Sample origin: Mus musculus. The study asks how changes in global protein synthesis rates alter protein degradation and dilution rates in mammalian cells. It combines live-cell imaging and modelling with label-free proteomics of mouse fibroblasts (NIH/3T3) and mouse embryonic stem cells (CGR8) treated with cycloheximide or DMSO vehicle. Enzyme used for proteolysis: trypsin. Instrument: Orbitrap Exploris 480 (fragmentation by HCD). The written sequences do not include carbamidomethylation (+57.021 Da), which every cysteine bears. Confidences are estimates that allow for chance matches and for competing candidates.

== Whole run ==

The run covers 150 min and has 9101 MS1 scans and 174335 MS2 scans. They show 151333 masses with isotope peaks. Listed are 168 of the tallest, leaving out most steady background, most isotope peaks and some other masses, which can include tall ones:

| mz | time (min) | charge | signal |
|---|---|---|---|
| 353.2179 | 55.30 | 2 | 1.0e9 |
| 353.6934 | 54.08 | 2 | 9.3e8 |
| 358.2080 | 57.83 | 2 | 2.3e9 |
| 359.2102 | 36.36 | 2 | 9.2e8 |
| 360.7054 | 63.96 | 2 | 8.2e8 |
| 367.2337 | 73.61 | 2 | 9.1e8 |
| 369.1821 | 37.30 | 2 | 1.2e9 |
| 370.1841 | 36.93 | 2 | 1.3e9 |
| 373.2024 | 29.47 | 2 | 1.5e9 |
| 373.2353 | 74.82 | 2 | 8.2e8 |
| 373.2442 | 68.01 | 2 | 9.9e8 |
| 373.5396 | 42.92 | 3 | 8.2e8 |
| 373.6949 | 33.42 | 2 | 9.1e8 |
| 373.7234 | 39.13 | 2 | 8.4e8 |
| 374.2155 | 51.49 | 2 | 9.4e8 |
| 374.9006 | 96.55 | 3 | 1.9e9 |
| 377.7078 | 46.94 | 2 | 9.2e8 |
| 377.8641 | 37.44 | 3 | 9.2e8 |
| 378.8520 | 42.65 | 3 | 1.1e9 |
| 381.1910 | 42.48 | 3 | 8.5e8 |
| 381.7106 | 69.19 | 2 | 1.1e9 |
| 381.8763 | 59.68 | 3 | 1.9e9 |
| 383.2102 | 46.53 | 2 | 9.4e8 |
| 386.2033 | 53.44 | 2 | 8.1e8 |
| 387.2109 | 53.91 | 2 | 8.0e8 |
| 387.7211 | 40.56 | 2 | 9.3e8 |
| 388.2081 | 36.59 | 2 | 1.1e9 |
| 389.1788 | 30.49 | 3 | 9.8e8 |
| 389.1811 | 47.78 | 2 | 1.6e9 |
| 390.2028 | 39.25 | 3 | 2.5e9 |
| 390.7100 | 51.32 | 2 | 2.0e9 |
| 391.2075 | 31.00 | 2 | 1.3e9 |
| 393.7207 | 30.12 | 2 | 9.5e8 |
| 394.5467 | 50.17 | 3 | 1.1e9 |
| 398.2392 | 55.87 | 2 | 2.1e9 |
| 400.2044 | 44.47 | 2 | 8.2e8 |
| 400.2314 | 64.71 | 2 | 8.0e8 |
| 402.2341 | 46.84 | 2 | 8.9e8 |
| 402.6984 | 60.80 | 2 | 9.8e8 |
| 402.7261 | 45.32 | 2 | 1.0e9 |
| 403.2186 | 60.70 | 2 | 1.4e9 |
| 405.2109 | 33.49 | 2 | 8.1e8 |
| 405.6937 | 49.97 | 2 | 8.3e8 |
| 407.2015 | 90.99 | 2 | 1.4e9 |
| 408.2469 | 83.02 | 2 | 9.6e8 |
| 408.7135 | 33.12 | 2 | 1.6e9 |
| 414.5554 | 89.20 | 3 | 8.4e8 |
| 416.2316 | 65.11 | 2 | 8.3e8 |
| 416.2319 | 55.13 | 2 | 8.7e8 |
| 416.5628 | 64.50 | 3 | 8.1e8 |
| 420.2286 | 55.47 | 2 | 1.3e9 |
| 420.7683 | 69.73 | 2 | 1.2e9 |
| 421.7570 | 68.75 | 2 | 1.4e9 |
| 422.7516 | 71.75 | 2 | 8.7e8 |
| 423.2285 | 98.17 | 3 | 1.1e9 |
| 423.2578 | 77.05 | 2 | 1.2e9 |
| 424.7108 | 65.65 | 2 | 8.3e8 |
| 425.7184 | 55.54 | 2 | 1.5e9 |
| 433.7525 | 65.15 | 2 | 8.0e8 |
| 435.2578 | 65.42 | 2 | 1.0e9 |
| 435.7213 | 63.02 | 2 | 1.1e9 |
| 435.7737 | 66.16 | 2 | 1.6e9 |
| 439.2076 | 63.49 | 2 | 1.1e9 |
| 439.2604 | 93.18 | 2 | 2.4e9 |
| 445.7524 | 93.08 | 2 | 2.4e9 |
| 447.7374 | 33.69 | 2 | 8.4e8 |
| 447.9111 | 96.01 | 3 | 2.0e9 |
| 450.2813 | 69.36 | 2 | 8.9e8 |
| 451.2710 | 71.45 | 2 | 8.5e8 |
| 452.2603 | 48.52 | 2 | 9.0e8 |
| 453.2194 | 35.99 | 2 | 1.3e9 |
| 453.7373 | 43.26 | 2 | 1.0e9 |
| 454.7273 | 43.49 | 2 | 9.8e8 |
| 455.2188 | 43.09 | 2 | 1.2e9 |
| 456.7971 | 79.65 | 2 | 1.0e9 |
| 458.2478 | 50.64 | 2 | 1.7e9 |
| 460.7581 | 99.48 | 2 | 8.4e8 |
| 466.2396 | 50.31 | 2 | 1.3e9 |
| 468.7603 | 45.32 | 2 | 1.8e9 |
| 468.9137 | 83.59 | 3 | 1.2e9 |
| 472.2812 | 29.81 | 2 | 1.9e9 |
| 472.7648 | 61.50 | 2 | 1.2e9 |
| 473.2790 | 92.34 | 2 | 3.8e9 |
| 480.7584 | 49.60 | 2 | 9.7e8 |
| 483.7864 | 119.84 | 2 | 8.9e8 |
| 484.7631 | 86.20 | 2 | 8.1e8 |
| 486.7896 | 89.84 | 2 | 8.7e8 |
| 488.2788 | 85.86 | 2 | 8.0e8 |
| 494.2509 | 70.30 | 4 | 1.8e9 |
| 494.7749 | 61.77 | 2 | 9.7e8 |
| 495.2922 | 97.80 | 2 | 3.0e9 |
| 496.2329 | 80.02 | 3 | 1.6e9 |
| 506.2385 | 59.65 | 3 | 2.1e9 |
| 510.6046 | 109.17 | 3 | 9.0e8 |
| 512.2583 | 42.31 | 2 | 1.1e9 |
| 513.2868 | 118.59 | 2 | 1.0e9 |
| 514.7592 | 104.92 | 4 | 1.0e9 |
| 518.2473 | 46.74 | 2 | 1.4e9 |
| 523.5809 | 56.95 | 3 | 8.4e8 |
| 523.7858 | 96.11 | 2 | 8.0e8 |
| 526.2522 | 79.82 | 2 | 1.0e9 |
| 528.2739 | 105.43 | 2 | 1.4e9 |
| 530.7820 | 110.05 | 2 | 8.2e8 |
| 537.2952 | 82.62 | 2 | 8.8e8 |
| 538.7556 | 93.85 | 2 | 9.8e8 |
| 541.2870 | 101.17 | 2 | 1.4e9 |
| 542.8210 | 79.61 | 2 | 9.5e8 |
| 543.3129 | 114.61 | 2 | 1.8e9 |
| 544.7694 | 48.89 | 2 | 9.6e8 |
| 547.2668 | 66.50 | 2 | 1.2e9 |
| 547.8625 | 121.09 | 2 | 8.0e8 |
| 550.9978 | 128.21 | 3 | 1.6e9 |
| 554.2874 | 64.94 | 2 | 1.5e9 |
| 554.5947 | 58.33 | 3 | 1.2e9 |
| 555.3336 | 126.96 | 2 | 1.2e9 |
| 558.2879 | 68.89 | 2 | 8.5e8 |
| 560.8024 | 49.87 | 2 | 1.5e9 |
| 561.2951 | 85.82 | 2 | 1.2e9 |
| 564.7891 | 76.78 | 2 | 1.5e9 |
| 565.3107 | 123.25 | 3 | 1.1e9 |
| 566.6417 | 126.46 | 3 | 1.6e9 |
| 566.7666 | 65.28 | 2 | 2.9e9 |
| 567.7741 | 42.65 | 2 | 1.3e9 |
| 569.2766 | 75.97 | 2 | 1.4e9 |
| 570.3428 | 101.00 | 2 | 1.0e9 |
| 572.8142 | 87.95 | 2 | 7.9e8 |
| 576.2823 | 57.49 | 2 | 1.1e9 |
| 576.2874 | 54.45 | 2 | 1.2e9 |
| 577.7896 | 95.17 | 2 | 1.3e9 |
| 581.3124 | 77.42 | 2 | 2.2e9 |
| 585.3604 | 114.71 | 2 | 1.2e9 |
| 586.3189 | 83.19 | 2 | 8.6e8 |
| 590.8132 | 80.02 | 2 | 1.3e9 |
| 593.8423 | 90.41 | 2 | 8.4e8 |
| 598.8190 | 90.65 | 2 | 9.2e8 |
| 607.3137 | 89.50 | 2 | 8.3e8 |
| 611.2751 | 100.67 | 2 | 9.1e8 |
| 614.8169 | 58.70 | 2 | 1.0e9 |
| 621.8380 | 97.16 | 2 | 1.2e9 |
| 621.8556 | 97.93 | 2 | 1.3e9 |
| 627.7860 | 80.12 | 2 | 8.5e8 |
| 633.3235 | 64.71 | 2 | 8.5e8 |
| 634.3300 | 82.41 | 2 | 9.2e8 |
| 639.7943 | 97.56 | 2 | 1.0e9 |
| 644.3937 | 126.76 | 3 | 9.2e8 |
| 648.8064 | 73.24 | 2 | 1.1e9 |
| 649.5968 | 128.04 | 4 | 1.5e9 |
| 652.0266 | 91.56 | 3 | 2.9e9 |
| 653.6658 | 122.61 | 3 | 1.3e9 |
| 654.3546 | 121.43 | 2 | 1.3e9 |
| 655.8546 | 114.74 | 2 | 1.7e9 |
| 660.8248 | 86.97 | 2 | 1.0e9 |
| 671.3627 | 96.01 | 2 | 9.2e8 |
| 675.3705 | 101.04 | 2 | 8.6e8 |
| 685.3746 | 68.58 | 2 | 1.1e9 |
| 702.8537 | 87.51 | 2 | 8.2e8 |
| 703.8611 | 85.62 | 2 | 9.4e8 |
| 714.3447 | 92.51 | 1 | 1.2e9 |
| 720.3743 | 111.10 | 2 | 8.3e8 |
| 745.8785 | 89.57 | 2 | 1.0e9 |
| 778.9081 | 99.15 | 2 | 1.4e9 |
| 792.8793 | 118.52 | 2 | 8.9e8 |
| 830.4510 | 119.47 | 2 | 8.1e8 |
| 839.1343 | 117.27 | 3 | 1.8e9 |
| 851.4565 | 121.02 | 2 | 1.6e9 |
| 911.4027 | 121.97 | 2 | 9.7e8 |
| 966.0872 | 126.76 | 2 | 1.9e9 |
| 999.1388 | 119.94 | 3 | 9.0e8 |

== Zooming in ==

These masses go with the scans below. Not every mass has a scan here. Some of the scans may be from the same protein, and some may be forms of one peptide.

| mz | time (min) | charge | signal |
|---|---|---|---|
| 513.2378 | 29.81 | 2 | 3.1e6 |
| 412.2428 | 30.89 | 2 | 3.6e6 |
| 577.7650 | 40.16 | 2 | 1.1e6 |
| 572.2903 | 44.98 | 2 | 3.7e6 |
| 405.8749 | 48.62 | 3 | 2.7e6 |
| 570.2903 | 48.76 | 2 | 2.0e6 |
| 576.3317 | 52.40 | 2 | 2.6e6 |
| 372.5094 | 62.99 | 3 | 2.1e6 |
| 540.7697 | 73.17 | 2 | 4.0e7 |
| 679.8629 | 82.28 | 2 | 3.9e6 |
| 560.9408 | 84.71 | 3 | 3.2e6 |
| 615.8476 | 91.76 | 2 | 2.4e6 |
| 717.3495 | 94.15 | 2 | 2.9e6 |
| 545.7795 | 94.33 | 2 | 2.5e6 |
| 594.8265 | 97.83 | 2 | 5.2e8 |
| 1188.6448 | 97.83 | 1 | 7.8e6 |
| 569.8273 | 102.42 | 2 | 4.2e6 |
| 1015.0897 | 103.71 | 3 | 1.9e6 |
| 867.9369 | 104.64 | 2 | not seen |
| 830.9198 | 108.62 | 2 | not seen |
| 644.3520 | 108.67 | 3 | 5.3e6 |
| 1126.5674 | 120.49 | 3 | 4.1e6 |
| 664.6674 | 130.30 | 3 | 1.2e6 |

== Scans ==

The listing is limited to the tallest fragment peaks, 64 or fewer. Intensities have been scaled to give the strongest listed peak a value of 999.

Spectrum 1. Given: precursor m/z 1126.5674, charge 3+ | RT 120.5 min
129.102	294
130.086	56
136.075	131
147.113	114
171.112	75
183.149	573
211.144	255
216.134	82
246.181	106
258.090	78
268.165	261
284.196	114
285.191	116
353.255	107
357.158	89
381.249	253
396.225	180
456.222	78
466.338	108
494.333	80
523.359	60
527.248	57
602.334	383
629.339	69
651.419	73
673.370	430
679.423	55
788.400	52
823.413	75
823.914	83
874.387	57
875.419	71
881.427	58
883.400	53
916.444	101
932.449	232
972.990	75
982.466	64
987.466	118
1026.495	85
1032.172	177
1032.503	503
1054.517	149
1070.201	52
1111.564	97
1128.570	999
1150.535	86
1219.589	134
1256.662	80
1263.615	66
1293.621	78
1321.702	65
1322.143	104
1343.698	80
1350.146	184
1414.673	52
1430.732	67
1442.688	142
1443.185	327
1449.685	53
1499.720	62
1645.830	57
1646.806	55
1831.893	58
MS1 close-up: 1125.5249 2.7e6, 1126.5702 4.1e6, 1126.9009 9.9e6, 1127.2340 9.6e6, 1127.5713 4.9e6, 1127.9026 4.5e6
Ion assignments:
y1: 147.11
y2: 246.18
y5: 602.33
y6: 673.37
y7: 788.40
y8: 875.42
y9: 932.45
y11: 1128.57
y12: 1256.66
y13: 1343.70
y14: 1430.73
y16: 1645.83
y16^2: 823.41
y18: 1831.89
y18^2: 916.44
y19^2: 972.99
y20^2: 1054.52
y23^2: 1219.59
y26^2: 1350.15
y28^2: 1442.69
y30^3: 1032.17
b2: 171.11
b3: 284.20
b4: 381.25
b5: 494.33
y1-18: 129.10
y1-17: 130.09
a4: 353.26
a5: 466.34
int(LP-28): 183.15
int(LP): 211.14
int(SK): 216.13
int(PC): 258.09
int(GLP): 268.17
int(PCV): 357.16
int(PIGQ): 396.23
int(PVGSDA): 527.25
imm. Y: 136.08
y16^2 iso1: 823.91
y30^3 iso1: 1032.50
y28^2 iso1: 1443.19
Candidates:
* LGLPIGQGGFGCIYLADTNSSKPVGSDAPCVVK, probability 0.99

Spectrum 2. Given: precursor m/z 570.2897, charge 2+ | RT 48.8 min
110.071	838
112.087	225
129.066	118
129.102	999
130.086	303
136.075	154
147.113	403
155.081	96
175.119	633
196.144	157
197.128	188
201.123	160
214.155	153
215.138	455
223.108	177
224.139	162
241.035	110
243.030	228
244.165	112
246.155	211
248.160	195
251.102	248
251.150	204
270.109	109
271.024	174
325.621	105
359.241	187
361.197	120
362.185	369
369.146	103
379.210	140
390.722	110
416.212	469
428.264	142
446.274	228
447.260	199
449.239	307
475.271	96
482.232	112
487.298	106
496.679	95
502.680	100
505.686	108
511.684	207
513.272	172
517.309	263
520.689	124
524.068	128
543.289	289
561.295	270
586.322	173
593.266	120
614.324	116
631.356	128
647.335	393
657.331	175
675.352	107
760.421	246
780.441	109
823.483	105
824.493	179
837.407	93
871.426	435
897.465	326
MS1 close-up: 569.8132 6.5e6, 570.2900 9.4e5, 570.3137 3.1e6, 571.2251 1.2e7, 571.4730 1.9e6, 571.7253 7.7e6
Ion assignments:
y1: 147.11
y4: 416.21
y6: 586.32
y1-18: 129.10
y1-17: 130.09
b6-18: 593.27
a2: 215.14
imm. H: 110.07
Candidates:
* EISSHGLPGDK, probability 0.90

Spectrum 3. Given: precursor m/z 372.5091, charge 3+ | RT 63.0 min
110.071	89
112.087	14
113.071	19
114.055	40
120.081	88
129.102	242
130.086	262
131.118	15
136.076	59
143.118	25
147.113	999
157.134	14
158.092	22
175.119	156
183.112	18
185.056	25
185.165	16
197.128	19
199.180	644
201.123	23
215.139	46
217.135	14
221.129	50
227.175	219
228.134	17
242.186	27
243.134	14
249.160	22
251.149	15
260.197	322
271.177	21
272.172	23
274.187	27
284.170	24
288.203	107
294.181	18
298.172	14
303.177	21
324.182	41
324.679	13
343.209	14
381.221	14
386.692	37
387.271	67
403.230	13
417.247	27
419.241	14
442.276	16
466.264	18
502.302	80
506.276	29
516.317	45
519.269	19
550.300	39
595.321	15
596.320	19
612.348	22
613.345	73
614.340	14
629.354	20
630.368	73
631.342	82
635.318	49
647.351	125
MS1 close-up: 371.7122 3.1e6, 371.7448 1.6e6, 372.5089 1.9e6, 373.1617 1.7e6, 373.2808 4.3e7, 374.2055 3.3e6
Ion assignments:
y1: 175.12
y2: 288.20
y3: 419.24
y4: 506.28
y5: 635.32
y6^2: 386.69
y1-17: 158.09
y2-17: 271.18
imm. H: 110.07
imm. R-17: 112.09
Candidates:
* DDLHESMLR, probability 0.90

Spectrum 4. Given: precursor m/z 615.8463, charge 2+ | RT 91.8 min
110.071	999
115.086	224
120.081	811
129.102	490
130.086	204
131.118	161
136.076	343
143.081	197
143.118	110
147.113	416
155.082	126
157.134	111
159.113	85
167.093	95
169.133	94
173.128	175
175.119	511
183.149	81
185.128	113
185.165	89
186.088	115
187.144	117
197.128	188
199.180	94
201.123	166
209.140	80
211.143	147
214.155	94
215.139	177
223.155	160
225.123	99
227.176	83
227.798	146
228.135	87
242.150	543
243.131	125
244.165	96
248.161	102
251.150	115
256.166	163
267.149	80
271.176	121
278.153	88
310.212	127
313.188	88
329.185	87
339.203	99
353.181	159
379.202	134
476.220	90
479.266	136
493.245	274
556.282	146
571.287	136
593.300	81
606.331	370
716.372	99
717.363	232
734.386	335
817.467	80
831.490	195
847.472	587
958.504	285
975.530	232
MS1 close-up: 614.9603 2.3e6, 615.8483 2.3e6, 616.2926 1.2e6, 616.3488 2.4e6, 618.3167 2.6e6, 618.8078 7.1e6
Ion assignments:
y1: 147.11
y2: 278.15
y3: 379.20
y4: 493.25
y5: 606.33
y6: 734.39
y7: 847.47
y8: 975.53
b2: 143.08
b3: 256.17
y1-18: 129.10
y1-17: 130.09
y4-17: 476.22
y6-18: 716.37
y6-17: 717.36
y8-17: 958.50
y8-18^2: 479.27
a2: 115.09
int(ALQ): 313.19
int(LNT): 329.19
Candidates:
* AALQLQLNTMK, probability 0.99

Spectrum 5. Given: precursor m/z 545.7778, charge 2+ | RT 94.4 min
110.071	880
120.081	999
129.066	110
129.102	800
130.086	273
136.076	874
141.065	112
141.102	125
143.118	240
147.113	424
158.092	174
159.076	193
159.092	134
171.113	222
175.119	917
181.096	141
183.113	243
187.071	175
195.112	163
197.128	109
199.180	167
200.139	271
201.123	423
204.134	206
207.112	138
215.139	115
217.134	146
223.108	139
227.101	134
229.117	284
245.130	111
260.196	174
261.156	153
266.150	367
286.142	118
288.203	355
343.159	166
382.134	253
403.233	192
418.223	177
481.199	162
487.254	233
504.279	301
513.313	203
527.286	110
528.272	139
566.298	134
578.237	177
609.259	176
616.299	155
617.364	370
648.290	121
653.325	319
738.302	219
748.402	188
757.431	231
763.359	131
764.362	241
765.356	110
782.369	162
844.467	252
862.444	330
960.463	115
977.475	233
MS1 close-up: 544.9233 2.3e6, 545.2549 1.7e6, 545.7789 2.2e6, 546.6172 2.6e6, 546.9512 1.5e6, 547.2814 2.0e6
Ion assignments:
y1: 175.12
y2: 288.20
y4: 504.28
y5: 617.36
y6: 748.40
y7: 862.44
y8: 977.48
b2: 229.12
b3: 343.16
y1-17: 158.09
y4-17: 487.25
a2: 201.12
Candidates:
* LDNMLSELR, probability 0.90
Probable co-eluting peptide: DEHVQELESYIDR, charge 3, m/z 544.92; its peaks: b3 382.13, b5 609.26, y5 653.33, b6 738.30, y6 782.37

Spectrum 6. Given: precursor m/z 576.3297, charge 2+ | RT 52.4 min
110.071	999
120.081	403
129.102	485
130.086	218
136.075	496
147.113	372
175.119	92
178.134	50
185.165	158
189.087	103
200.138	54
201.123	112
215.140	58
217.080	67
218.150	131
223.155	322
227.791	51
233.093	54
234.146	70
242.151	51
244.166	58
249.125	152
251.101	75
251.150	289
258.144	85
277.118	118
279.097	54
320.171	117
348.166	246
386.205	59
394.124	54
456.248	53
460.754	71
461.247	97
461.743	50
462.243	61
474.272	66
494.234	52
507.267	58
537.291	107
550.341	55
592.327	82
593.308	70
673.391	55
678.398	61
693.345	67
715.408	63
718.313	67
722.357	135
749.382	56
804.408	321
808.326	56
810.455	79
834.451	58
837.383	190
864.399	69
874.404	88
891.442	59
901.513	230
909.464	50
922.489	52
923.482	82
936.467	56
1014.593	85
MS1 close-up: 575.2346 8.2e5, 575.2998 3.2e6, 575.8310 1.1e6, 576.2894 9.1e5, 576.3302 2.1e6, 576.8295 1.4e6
Ion assignments:
y1: 147.11
y4: 474.27
y6: 715.41
y8: 901.51
y9: 1014.59
b2: 251.15
b5: 550.34
b6: 678.40
y1-18: 129.10
y1-17: 130.09
y2-17: 258.14
y3-17: 386.21
b3-18: 320.17
a2: 223.16
imm. H: 110.07
Candidates:
* HLSVLQAQQK, probability 0.99

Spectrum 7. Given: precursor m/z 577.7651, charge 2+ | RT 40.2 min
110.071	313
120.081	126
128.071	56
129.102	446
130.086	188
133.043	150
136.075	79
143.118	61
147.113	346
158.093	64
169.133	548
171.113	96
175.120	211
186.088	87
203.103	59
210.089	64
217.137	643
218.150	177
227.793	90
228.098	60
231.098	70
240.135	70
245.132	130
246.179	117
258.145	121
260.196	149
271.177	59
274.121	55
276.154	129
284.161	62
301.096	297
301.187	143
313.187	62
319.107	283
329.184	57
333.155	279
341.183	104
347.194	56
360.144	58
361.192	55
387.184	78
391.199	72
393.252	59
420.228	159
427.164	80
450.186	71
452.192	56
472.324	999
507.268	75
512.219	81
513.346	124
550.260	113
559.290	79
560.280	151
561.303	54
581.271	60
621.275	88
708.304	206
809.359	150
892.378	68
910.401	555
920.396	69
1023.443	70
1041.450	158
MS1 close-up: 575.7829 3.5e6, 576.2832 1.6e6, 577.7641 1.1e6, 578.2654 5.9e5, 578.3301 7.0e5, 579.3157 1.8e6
Ion assignments:
y1: 147.11
y2: 276.15
y5: 621.28
y6: 708.30
y7: 809.36
y8: 910.40
y9: 1041.45
b2: 245.13
y1-18: 129.10
y1-17: 130.09
y2-18: 258.15
y3-18: 387.18
y8-18: 892.38
y9-18: 1023.44
y9-18^2: 512.22
a2: 217.14
Candidates:
* IMTTSSEEEK, probability 0.99

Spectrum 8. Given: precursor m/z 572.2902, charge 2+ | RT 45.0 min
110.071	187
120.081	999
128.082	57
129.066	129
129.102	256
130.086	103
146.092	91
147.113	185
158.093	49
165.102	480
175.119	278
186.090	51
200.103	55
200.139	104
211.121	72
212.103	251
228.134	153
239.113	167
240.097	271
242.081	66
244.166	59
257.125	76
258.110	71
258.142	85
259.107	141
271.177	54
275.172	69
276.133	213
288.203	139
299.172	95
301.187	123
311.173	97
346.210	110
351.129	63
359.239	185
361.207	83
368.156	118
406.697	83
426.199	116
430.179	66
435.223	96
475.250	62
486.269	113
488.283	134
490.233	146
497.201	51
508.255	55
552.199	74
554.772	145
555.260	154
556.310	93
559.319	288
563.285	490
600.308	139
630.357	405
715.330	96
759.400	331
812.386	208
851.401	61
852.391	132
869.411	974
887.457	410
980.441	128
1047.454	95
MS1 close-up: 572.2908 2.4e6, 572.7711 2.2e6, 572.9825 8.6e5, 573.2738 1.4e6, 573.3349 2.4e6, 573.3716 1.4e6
Ion assignments:
y1: 175.12
y2: 288.20
y3: 359.24
y4: 488.28
y5: 559.32
y6: 630.36
y7: 759.40
y8: 887.46
b2: 257.13
y1-17: 158.09
y2-17: 271.18
y8-18^2: 435.22
b2-18: 239.11
b2-17: 240.10
b3-17: 368.16
b4-17: 497.20
prec-18^2: 563.29
Candidates:
* QQQEAAEAIR, probability 0.99
Probable co-eluting peptide: FQGPDNGQGPK, charge 2, m/z 572.77; its peaks: y1 147.11, y2 244.17, b2 276.13, y3 301.19, y5 486.27, y6 600.31, y8 812.39, y9 869.41

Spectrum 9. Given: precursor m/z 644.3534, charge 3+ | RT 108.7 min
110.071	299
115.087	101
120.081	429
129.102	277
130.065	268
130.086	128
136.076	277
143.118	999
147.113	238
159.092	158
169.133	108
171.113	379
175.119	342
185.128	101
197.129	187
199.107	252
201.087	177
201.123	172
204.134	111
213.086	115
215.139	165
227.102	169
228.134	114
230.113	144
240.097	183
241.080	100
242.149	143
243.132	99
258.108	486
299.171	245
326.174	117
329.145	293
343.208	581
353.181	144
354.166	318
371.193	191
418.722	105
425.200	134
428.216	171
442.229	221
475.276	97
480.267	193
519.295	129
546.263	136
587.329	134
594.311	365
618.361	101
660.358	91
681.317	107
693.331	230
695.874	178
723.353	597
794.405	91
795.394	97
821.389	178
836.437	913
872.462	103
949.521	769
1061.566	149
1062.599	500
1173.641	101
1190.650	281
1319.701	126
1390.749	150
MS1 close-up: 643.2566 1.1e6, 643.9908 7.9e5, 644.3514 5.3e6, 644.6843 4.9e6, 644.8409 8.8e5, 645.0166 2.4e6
Ion assignments:
y1: 175.12
y3: 343.21
y4: 480.27
y5: 594.31
y6: 723.35
y7: 836.44
y7^2: 418.72
y8: 949.52
y9: 1062.60
y11: 1319.70
y11^2: 660.36
y12: 1390.75
y12^2: 695.87
b2: 171.11
b3: 299.17
b4: 428.22
y10-17: 1173.64
y15-17^2: 872.46
a2: 143.12
int(IA): 185.13
int(AE): 201.09
int(EI-28): 215.14
int(VQ): 228.13
int(QE-28): 230.11
int(QE-18): 240.10
int(QL): 242.15
int(EI): 243.13
int(QE): 258.11
int(AEQ): 329.15
int(QEI-18): 353.18
int(QEI): 371.19
int(QEIA): 442.23
imm. H: 110.07
Candidates:
* AVQEIAEQLLLENHPAR, probability 0.90

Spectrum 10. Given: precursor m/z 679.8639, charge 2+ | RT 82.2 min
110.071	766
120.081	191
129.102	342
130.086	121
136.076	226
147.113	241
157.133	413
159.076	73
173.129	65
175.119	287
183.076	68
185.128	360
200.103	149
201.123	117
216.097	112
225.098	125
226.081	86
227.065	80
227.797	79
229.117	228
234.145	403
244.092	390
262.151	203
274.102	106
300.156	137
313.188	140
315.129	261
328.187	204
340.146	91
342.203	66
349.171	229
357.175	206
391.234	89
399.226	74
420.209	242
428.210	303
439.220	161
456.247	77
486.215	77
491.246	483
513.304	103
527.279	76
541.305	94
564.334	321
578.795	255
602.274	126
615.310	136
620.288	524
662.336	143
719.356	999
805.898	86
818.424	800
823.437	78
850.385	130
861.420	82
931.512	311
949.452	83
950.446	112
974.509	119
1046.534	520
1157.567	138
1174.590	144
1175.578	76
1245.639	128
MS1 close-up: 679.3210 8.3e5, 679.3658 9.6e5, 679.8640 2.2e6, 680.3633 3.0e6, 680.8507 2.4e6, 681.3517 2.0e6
Ion assignments:
y1: 147.11
y2: 234.15
y3: 349.17
y4: 420.21
y5: 491.25
y6: 620.29
y7: 719.36
y8: 818.42
y9: 931.51
y10: 1046.53
y11: 1174.59
y12: 1245.64
b2: 185.13
b3: 313.19
b4: 428.21
y1-18: 129.10
y1-17: 130.09
y6-18: 602.27
y11-17: 1157.57
y11-18^2: 578.80
a2: 157.13
int(AQ): 200.10
int(DL-28): 201.12
int(QD-28): 216.10
int(DL): 229.12
int(QD): 244.09
int(ADS): 274.10
int(VEA): 300.16
int(AQD): 315.13
int(DLV): 328.19
int(QDL): 357.18
int(VVEA): 399.23
int(QDLV): 456.25
Candidates:
* LAQDLVVEAADSK, probability 0.99

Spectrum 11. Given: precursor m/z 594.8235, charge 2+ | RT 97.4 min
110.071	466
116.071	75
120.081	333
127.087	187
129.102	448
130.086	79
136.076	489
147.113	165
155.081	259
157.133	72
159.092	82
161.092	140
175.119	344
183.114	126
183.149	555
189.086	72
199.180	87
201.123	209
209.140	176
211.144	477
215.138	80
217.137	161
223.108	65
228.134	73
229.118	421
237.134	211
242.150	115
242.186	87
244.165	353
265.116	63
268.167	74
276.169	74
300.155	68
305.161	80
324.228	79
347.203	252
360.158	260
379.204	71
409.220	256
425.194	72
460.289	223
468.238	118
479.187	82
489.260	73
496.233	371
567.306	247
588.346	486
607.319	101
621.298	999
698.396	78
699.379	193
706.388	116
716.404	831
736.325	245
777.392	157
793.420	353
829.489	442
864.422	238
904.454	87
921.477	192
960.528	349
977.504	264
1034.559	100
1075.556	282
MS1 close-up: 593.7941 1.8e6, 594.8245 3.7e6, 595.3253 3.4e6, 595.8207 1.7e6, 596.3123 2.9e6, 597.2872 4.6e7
Ion assignments:
y1: 175.12
y2: 276.17
y3: 347.20
y4: 460.29
y5: 588.35
y6: 716.40
y7: 829.49
y8: 960.53
y9: 1075.56
b2: 229.12
b3: 360.16
y6-18: 698.40
y6-17: 699.38
a2: 201.12
Candidates:
* LDMLQQIATR, probability 0.99

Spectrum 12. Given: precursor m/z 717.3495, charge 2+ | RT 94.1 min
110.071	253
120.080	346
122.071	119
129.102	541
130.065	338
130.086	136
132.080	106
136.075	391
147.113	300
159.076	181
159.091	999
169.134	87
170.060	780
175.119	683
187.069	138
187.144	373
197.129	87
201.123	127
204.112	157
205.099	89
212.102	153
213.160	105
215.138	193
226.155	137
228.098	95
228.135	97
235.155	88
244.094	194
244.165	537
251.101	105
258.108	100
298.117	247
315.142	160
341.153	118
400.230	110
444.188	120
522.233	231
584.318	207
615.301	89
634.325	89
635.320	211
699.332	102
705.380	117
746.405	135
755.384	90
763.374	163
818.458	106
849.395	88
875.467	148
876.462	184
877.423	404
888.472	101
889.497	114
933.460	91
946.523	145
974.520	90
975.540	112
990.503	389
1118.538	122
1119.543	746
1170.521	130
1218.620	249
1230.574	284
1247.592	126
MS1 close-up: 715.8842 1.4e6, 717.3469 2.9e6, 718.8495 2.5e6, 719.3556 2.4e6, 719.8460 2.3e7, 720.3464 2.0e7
Ion assignments:
y1: 175.12
y4: 522.23
y5: 635.32
y6: 763.37
y7: 877.42
y8: 990.50
y9: 1119.54
y10: 1247.59
b2: 315.14
b3: 444.19
y10-17: 1230.57
y10-18^2: 615.30
b2-17: 298.12
imm. W: 159.09
Candidates:
* WQELNQLTMDR, probability 0.90

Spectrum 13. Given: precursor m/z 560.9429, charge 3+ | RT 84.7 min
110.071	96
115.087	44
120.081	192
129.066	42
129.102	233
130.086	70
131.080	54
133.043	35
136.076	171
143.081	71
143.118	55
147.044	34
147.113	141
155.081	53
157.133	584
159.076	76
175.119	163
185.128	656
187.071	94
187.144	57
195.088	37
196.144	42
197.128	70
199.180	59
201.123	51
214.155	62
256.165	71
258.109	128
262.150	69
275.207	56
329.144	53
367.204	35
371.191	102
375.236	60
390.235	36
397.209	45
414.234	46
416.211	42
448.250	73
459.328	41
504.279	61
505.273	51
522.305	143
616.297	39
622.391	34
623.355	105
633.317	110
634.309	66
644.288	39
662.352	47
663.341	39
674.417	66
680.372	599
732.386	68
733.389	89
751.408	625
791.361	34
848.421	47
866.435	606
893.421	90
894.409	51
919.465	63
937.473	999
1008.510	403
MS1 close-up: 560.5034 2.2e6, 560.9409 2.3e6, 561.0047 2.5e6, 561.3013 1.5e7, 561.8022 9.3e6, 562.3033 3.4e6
Ion assignments:
y1: 147.11
y4: 390.24
y5: 504.28
y6: 633.32
y7: 732.39
b6: 644.29
b7: 791.36
y1-18: 129.10
y1-17: 130.09
y6-17: 616.30
imm. F: 120.08
Candidates:
* DDGKLDFSAVENGSVK, probability 0.90
Probable co-eluting peptide: LAADAGTFLSR, charge 2, m/z 561.30; its peaks: y1 175.12, b2 185.13, b3 256.17, y2 262.15, b4 371.19, y3 375.24, y4 522.31, y5 623.36, y6 680.37, y7 751.41, y8 866.44, y9 937.47, y10 1008.51

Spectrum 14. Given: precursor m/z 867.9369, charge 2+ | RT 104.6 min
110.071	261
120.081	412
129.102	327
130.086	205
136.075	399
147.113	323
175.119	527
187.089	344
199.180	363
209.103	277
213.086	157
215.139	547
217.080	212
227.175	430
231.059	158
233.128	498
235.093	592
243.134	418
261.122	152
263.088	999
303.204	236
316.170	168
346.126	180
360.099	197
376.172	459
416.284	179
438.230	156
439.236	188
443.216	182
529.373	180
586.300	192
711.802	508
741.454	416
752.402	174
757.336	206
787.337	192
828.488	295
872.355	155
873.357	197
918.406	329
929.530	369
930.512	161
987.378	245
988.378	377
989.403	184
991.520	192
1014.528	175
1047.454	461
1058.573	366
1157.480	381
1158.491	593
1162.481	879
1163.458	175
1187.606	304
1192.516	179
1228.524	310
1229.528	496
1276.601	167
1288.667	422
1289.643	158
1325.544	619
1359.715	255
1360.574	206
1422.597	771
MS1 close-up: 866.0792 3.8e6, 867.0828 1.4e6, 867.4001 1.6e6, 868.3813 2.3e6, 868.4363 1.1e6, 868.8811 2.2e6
Ion assignments:
y1: 147.11
y3: 303.20
y4: 416.28
y5: 529.37
y7: 741.45
y8: 828.49
y9: 929.53
y10: 1058.57
y11: 1187.61
y12: 1288.67
y13: 1359.72
b2: 263.09
b3: 376.17
y1-18: 129.10
y1-17: 130.09
a2: 235.09
int(MLA): 316.17
Candidates:
* MMLATEETSPDLIGVK, probability 0.99

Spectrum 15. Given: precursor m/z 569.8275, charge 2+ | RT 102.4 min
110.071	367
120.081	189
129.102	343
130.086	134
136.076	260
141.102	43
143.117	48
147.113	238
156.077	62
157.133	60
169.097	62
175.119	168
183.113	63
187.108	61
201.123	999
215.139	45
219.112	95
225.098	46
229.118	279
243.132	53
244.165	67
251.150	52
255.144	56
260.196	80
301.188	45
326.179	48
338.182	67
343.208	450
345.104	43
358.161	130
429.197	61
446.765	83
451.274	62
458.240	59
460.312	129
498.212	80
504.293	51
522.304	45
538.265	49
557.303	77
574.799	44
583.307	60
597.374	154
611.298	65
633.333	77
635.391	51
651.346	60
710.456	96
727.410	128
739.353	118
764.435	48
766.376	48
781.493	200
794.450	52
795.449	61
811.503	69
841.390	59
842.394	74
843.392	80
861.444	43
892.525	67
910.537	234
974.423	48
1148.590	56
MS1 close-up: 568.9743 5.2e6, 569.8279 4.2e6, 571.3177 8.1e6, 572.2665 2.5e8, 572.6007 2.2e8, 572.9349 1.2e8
Ion assignments:
y1: 147.11
y2: 260.20
y4: 460.31
y5: 597.37
y6: 710.46
y7: 781.49
y8: 910.54
b2: 229.12
b3: 358.16
b4: 429.20
b7: 766.38
y1-18: 129.10
y1-17: 130.09
y8-18: 892.53
y8-18^2: 446.77
b8-18: 861.44
a2: 201.12
int(LE-28): 215.14
int(HS): 225.10
int(LE): 243.13
int(LH): 251.15
int(LHS): 338.18
imm. H: 110.07
Candidates:
* DLEALHSLLK, probability 0.99
Probable co-eluting peptide: CSIHLQLQGLVDPAR, charge 3, m/z 569.64; its peaks: y1 175.12, y3 343.21, b4 498.21, y5 557.30, b5 611.30, y7 727.41, b6 739.35

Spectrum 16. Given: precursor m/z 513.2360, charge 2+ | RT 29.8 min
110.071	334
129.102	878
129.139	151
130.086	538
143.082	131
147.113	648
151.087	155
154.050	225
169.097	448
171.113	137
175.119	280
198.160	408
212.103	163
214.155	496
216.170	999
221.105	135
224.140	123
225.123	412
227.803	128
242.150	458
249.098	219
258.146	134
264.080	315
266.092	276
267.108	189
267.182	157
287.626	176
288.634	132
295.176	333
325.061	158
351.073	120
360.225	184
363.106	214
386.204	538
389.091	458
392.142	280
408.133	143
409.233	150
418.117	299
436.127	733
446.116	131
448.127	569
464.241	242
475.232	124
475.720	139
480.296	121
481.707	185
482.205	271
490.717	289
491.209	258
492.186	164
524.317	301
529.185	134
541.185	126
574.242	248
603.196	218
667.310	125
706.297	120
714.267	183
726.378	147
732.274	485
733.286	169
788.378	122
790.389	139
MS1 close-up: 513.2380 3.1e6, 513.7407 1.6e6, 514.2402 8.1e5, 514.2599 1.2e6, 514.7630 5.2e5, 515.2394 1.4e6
Ion assignments:
y1: 175.12
y3: 409.23
y5: 667.31
b3-18: 212.10
imm. H: 110.07
Candidates:
* ASAEEEPHR, probability 0.90

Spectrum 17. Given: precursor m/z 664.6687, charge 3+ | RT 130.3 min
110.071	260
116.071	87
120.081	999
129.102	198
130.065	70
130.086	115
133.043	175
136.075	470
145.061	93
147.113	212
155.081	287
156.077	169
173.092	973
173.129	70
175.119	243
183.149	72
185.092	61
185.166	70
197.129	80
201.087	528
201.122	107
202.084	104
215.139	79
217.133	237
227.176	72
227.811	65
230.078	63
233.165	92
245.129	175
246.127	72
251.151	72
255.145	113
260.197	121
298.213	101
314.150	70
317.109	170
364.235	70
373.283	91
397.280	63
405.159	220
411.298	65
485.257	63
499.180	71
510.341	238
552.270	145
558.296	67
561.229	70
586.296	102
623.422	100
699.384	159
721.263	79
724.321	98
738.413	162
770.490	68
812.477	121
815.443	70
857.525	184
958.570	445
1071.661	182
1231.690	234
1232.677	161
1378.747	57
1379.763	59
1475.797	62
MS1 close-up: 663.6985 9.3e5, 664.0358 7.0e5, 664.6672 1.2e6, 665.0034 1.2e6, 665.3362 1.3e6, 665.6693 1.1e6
Ion assignments:
y1: 147.11
y2: 260.20
y3: 373.28
y4: 510.34
y5: 623.42
y6: 770.49
y7: 857.53
y8: 958.57
y9: 1071.66
y10: 1231.69
y11: 1378.75
y12: 1475.80
y12^2: 738.41
b2: 201.09
y1-18: 129.10
y1-17: 130.09
b6-18: 499.18
a2: 173.09
int(SG): 145.06
int(IT-18): 197.13
int(IT): 215.14
int(PF-28): 217.13
int(LL): 227.18
int(GGD): 230.08
int(PF): 245.13
int(LH): 251.15
int(SGGD): 317.11
int(LHL): 364.24
int(PFC): 405.16
imm. H: 110.07
imm. F: 120.08
imm. C(cam): 133.04
Candidates:
* AESGGDPFCITSFLHLLK, probability 0.99

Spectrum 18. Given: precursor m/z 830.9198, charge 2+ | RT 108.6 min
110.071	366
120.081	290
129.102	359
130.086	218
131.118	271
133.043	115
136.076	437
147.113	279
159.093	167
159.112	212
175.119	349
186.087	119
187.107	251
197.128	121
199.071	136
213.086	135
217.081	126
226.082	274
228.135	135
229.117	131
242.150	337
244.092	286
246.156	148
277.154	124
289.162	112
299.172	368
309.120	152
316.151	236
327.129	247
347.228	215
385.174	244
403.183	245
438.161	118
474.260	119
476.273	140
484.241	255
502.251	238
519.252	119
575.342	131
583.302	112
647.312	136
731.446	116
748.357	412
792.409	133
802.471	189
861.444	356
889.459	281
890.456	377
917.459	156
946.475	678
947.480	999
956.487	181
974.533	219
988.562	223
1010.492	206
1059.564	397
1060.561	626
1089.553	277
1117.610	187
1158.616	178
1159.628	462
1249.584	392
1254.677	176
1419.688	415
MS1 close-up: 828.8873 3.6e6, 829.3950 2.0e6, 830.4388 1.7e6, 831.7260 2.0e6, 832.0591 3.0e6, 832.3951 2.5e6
Ion assignments:
y1: 175.12
y2: 289.16
y4: 519.25
y5: 647.31
y6: 748.36
y7: 861.44
y8: 974.53
y9: 1089.55
y10: 1249.58
y12: 1419.69
b2: 242.15
b3: 299.17
imm. C(cam): 133.04
Candidates:
* LQGLCDLLTQTENR, probability 0.99
Probable co-eluting peptide: SVTDVVIGPLCTSVGR, charge 2, m/z 830.44; its peaks: b2 187.11, b4 403.18, b5 502.25, y7 792.41, y8 889.46, y9 946.48, y10 1059.56

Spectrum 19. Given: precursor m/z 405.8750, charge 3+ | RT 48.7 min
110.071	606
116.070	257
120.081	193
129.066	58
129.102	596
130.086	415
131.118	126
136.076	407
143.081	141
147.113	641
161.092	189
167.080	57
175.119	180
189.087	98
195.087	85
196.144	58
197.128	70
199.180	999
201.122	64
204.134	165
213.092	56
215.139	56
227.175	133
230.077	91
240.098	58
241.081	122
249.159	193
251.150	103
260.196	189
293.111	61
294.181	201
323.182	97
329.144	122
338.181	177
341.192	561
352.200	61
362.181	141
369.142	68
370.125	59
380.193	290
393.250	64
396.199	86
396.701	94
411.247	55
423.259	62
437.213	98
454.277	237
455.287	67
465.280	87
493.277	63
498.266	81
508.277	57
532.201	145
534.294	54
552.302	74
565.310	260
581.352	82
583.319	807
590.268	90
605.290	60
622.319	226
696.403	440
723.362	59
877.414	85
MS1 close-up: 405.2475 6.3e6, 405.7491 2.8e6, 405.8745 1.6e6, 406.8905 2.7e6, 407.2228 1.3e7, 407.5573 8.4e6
Ion assignments:
y1: 175.12
y2: 338.18
y4: 590.27
y7: 877.41
imm. H: 110.07
imm. Y: 136.08
Candidates:
* LQPSTVHDYR, probability 0.90
Probable co-eluting peptide: STNDVFK, charge 2, m/z 405.70; its peaks: y1 147.11, b2 189.09, y2 294.18, y3 393.25, y4 508.28, y5 622.32, y6 723.36

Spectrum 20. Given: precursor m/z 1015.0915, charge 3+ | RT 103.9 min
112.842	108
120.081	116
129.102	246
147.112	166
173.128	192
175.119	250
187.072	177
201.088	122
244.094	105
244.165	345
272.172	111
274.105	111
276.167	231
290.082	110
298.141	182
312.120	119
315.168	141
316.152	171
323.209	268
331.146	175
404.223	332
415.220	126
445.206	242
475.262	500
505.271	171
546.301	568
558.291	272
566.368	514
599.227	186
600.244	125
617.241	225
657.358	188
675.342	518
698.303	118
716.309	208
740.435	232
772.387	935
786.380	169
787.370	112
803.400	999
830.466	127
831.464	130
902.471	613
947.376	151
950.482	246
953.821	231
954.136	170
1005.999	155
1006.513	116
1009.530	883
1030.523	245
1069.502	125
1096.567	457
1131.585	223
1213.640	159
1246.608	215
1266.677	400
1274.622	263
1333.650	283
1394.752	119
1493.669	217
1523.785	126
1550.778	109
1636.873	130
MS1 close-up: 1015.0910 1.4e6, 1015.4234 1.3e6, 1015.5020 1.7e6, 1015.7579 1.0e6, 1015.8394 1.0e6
Ion assignments:
y1: 175.12
y2: 276.17
y3: 404.22
y4: 475.26
y5: 546.30
y6: 675.34
y7: 803.40
y8: 902.47
y9: 1030.52
y10: 1131.59
y11: 1246.61
y12: 1333.65
y13: 1493.67
b2: 201.09
b6: 617.24
b7: 716.31
b9: 947.38
y7-17: 786.38
b3-18: 312.12
b6-18: 599.23
b7-18: 698.30
int(EC): 290.08
int(AVC): 331.15
Candidates:
* EAEESAVCAVEDMECSDTQVQEAAQTR, probability 0.99

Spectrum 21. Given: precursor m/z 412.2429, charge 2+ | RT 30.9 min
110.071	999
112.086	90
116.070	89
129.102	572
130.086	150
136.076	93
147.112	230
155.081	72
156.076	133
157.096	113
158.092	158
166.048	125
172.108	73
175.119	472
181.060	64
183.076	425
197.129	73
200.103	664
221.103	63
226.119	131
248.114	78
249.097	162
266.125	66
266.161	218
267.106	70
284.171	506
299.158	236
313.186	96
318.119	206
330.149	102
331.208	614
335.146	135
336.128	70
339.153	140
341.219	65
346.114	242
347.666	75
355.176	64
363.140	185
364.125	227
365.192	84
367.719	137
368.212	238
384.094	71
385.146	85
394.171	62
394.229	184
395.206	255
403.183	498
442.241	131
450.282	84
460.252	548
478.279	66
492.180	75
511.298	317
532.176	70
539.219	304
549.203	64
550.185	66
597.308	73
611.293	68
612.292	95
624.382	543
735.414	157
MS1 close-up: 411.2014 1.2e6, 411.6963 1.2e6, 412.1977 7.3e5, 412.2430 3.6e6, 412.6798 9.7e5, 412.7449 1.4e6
Ion assignments:
y1: 147.11
y2: 284.17
y4: 511.30
y5: 624.38
b2: 200.10
b3: 313.19
y1-18: 129.10
y1-17: 130.09
y2-18: 266.16
y3-17: 395.21
y6-17: 735.41
y6-17^2: 368.21
b2-17: 183.08
a2: 172.11
int(QLV): 341.22
int(VQH): 365.19
int(LVQH): 478.28
imm. H: 110.07
Candidates:
* AQLVQHK, probability 0.85

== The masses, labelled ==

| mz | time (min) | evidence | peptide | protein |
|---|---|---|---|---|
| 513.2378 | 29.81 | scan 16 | ASAEEEPHR | Dst |
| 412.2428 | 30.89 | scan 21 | AQLVQHK | Dst |
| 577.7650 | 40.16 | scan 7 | IMTTSSEEEK | Dst |
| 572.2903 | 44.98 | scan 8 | QQQEAAEAIR | Dst |
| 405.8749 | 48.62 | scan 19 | LQPSTVHDYR | Dst |
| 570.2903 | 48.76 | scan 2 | EISSHGLPGDK | Dst |
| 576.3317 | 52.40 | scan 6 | HLSVLQAQQK | Dst |
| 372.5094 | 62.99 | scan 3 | DDLHESMLR | Dst |
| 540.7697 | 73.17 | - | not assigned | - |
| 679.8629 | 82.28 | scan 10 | LAQDLVVEAADSK | Dst |
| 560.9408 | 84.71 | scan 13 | DDGKLDFSAVENGSVK | Vrk1 |
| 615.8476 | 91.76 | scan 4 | AALQLQLNTMK | Dst |
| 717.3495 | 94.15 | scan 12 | WQELNQLTMDR | Dst |
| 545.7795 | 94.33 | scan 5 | LDNMLSELR | Dst |
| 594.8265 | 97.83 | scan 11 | LDMLQQIATR | Dst |
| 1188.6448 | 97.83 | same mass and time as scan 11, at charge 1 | LDMLQQIATR | Dst |
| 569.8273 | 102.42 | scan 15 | DLEALHSLLK | Dst |
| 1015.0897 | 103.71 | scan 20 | EAEESAVCAVEDMECSDTQVQEAAQTR | Vrk1 |
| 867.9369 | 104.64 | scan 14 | MMLATEETSPDLIGVK | Dst |
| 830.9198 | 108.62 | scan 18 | LQGLCDLLTQTENR | Dst |
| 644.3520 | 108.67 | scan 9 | AVQEIAEQLLLENHPAR | Dst |
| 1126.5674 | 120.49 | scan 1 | LGLPIGQGGFGCIYLADTNSSKPVGSDAPCVVK | Vrk1 |
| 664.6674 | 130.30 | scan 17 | AESGGDPFCITSFLHLLK | Dst |

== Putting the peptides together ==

- Scans 1, 13 and 20: 3 peptides of Serine/threonine-protein kinase VRK1 (Vrk1, Q80X41). These scans cover residues 39-71, 335-350 and 361-387 of its 440 residues.
- Scans 2, 3, 4, 5, 6, 7, 8, 9, 10, 11, 12, 14, 15, 16, 17, 18, 19 and 21: 18 peptides of Dystonin (Dst, Q91ZU6). These scans cover residues 383-392, 757-773, 1096-1104, 1955-1964, 3052-3060, 3148-3165, 3575-3588, 4250-4270, 4537-4547, 4854-4864, 5031-5040, 5055-5067, 5168-5183, 5717-5726, 6018-6027, 6564-6570 and 6606-6614 of its 7393 residues.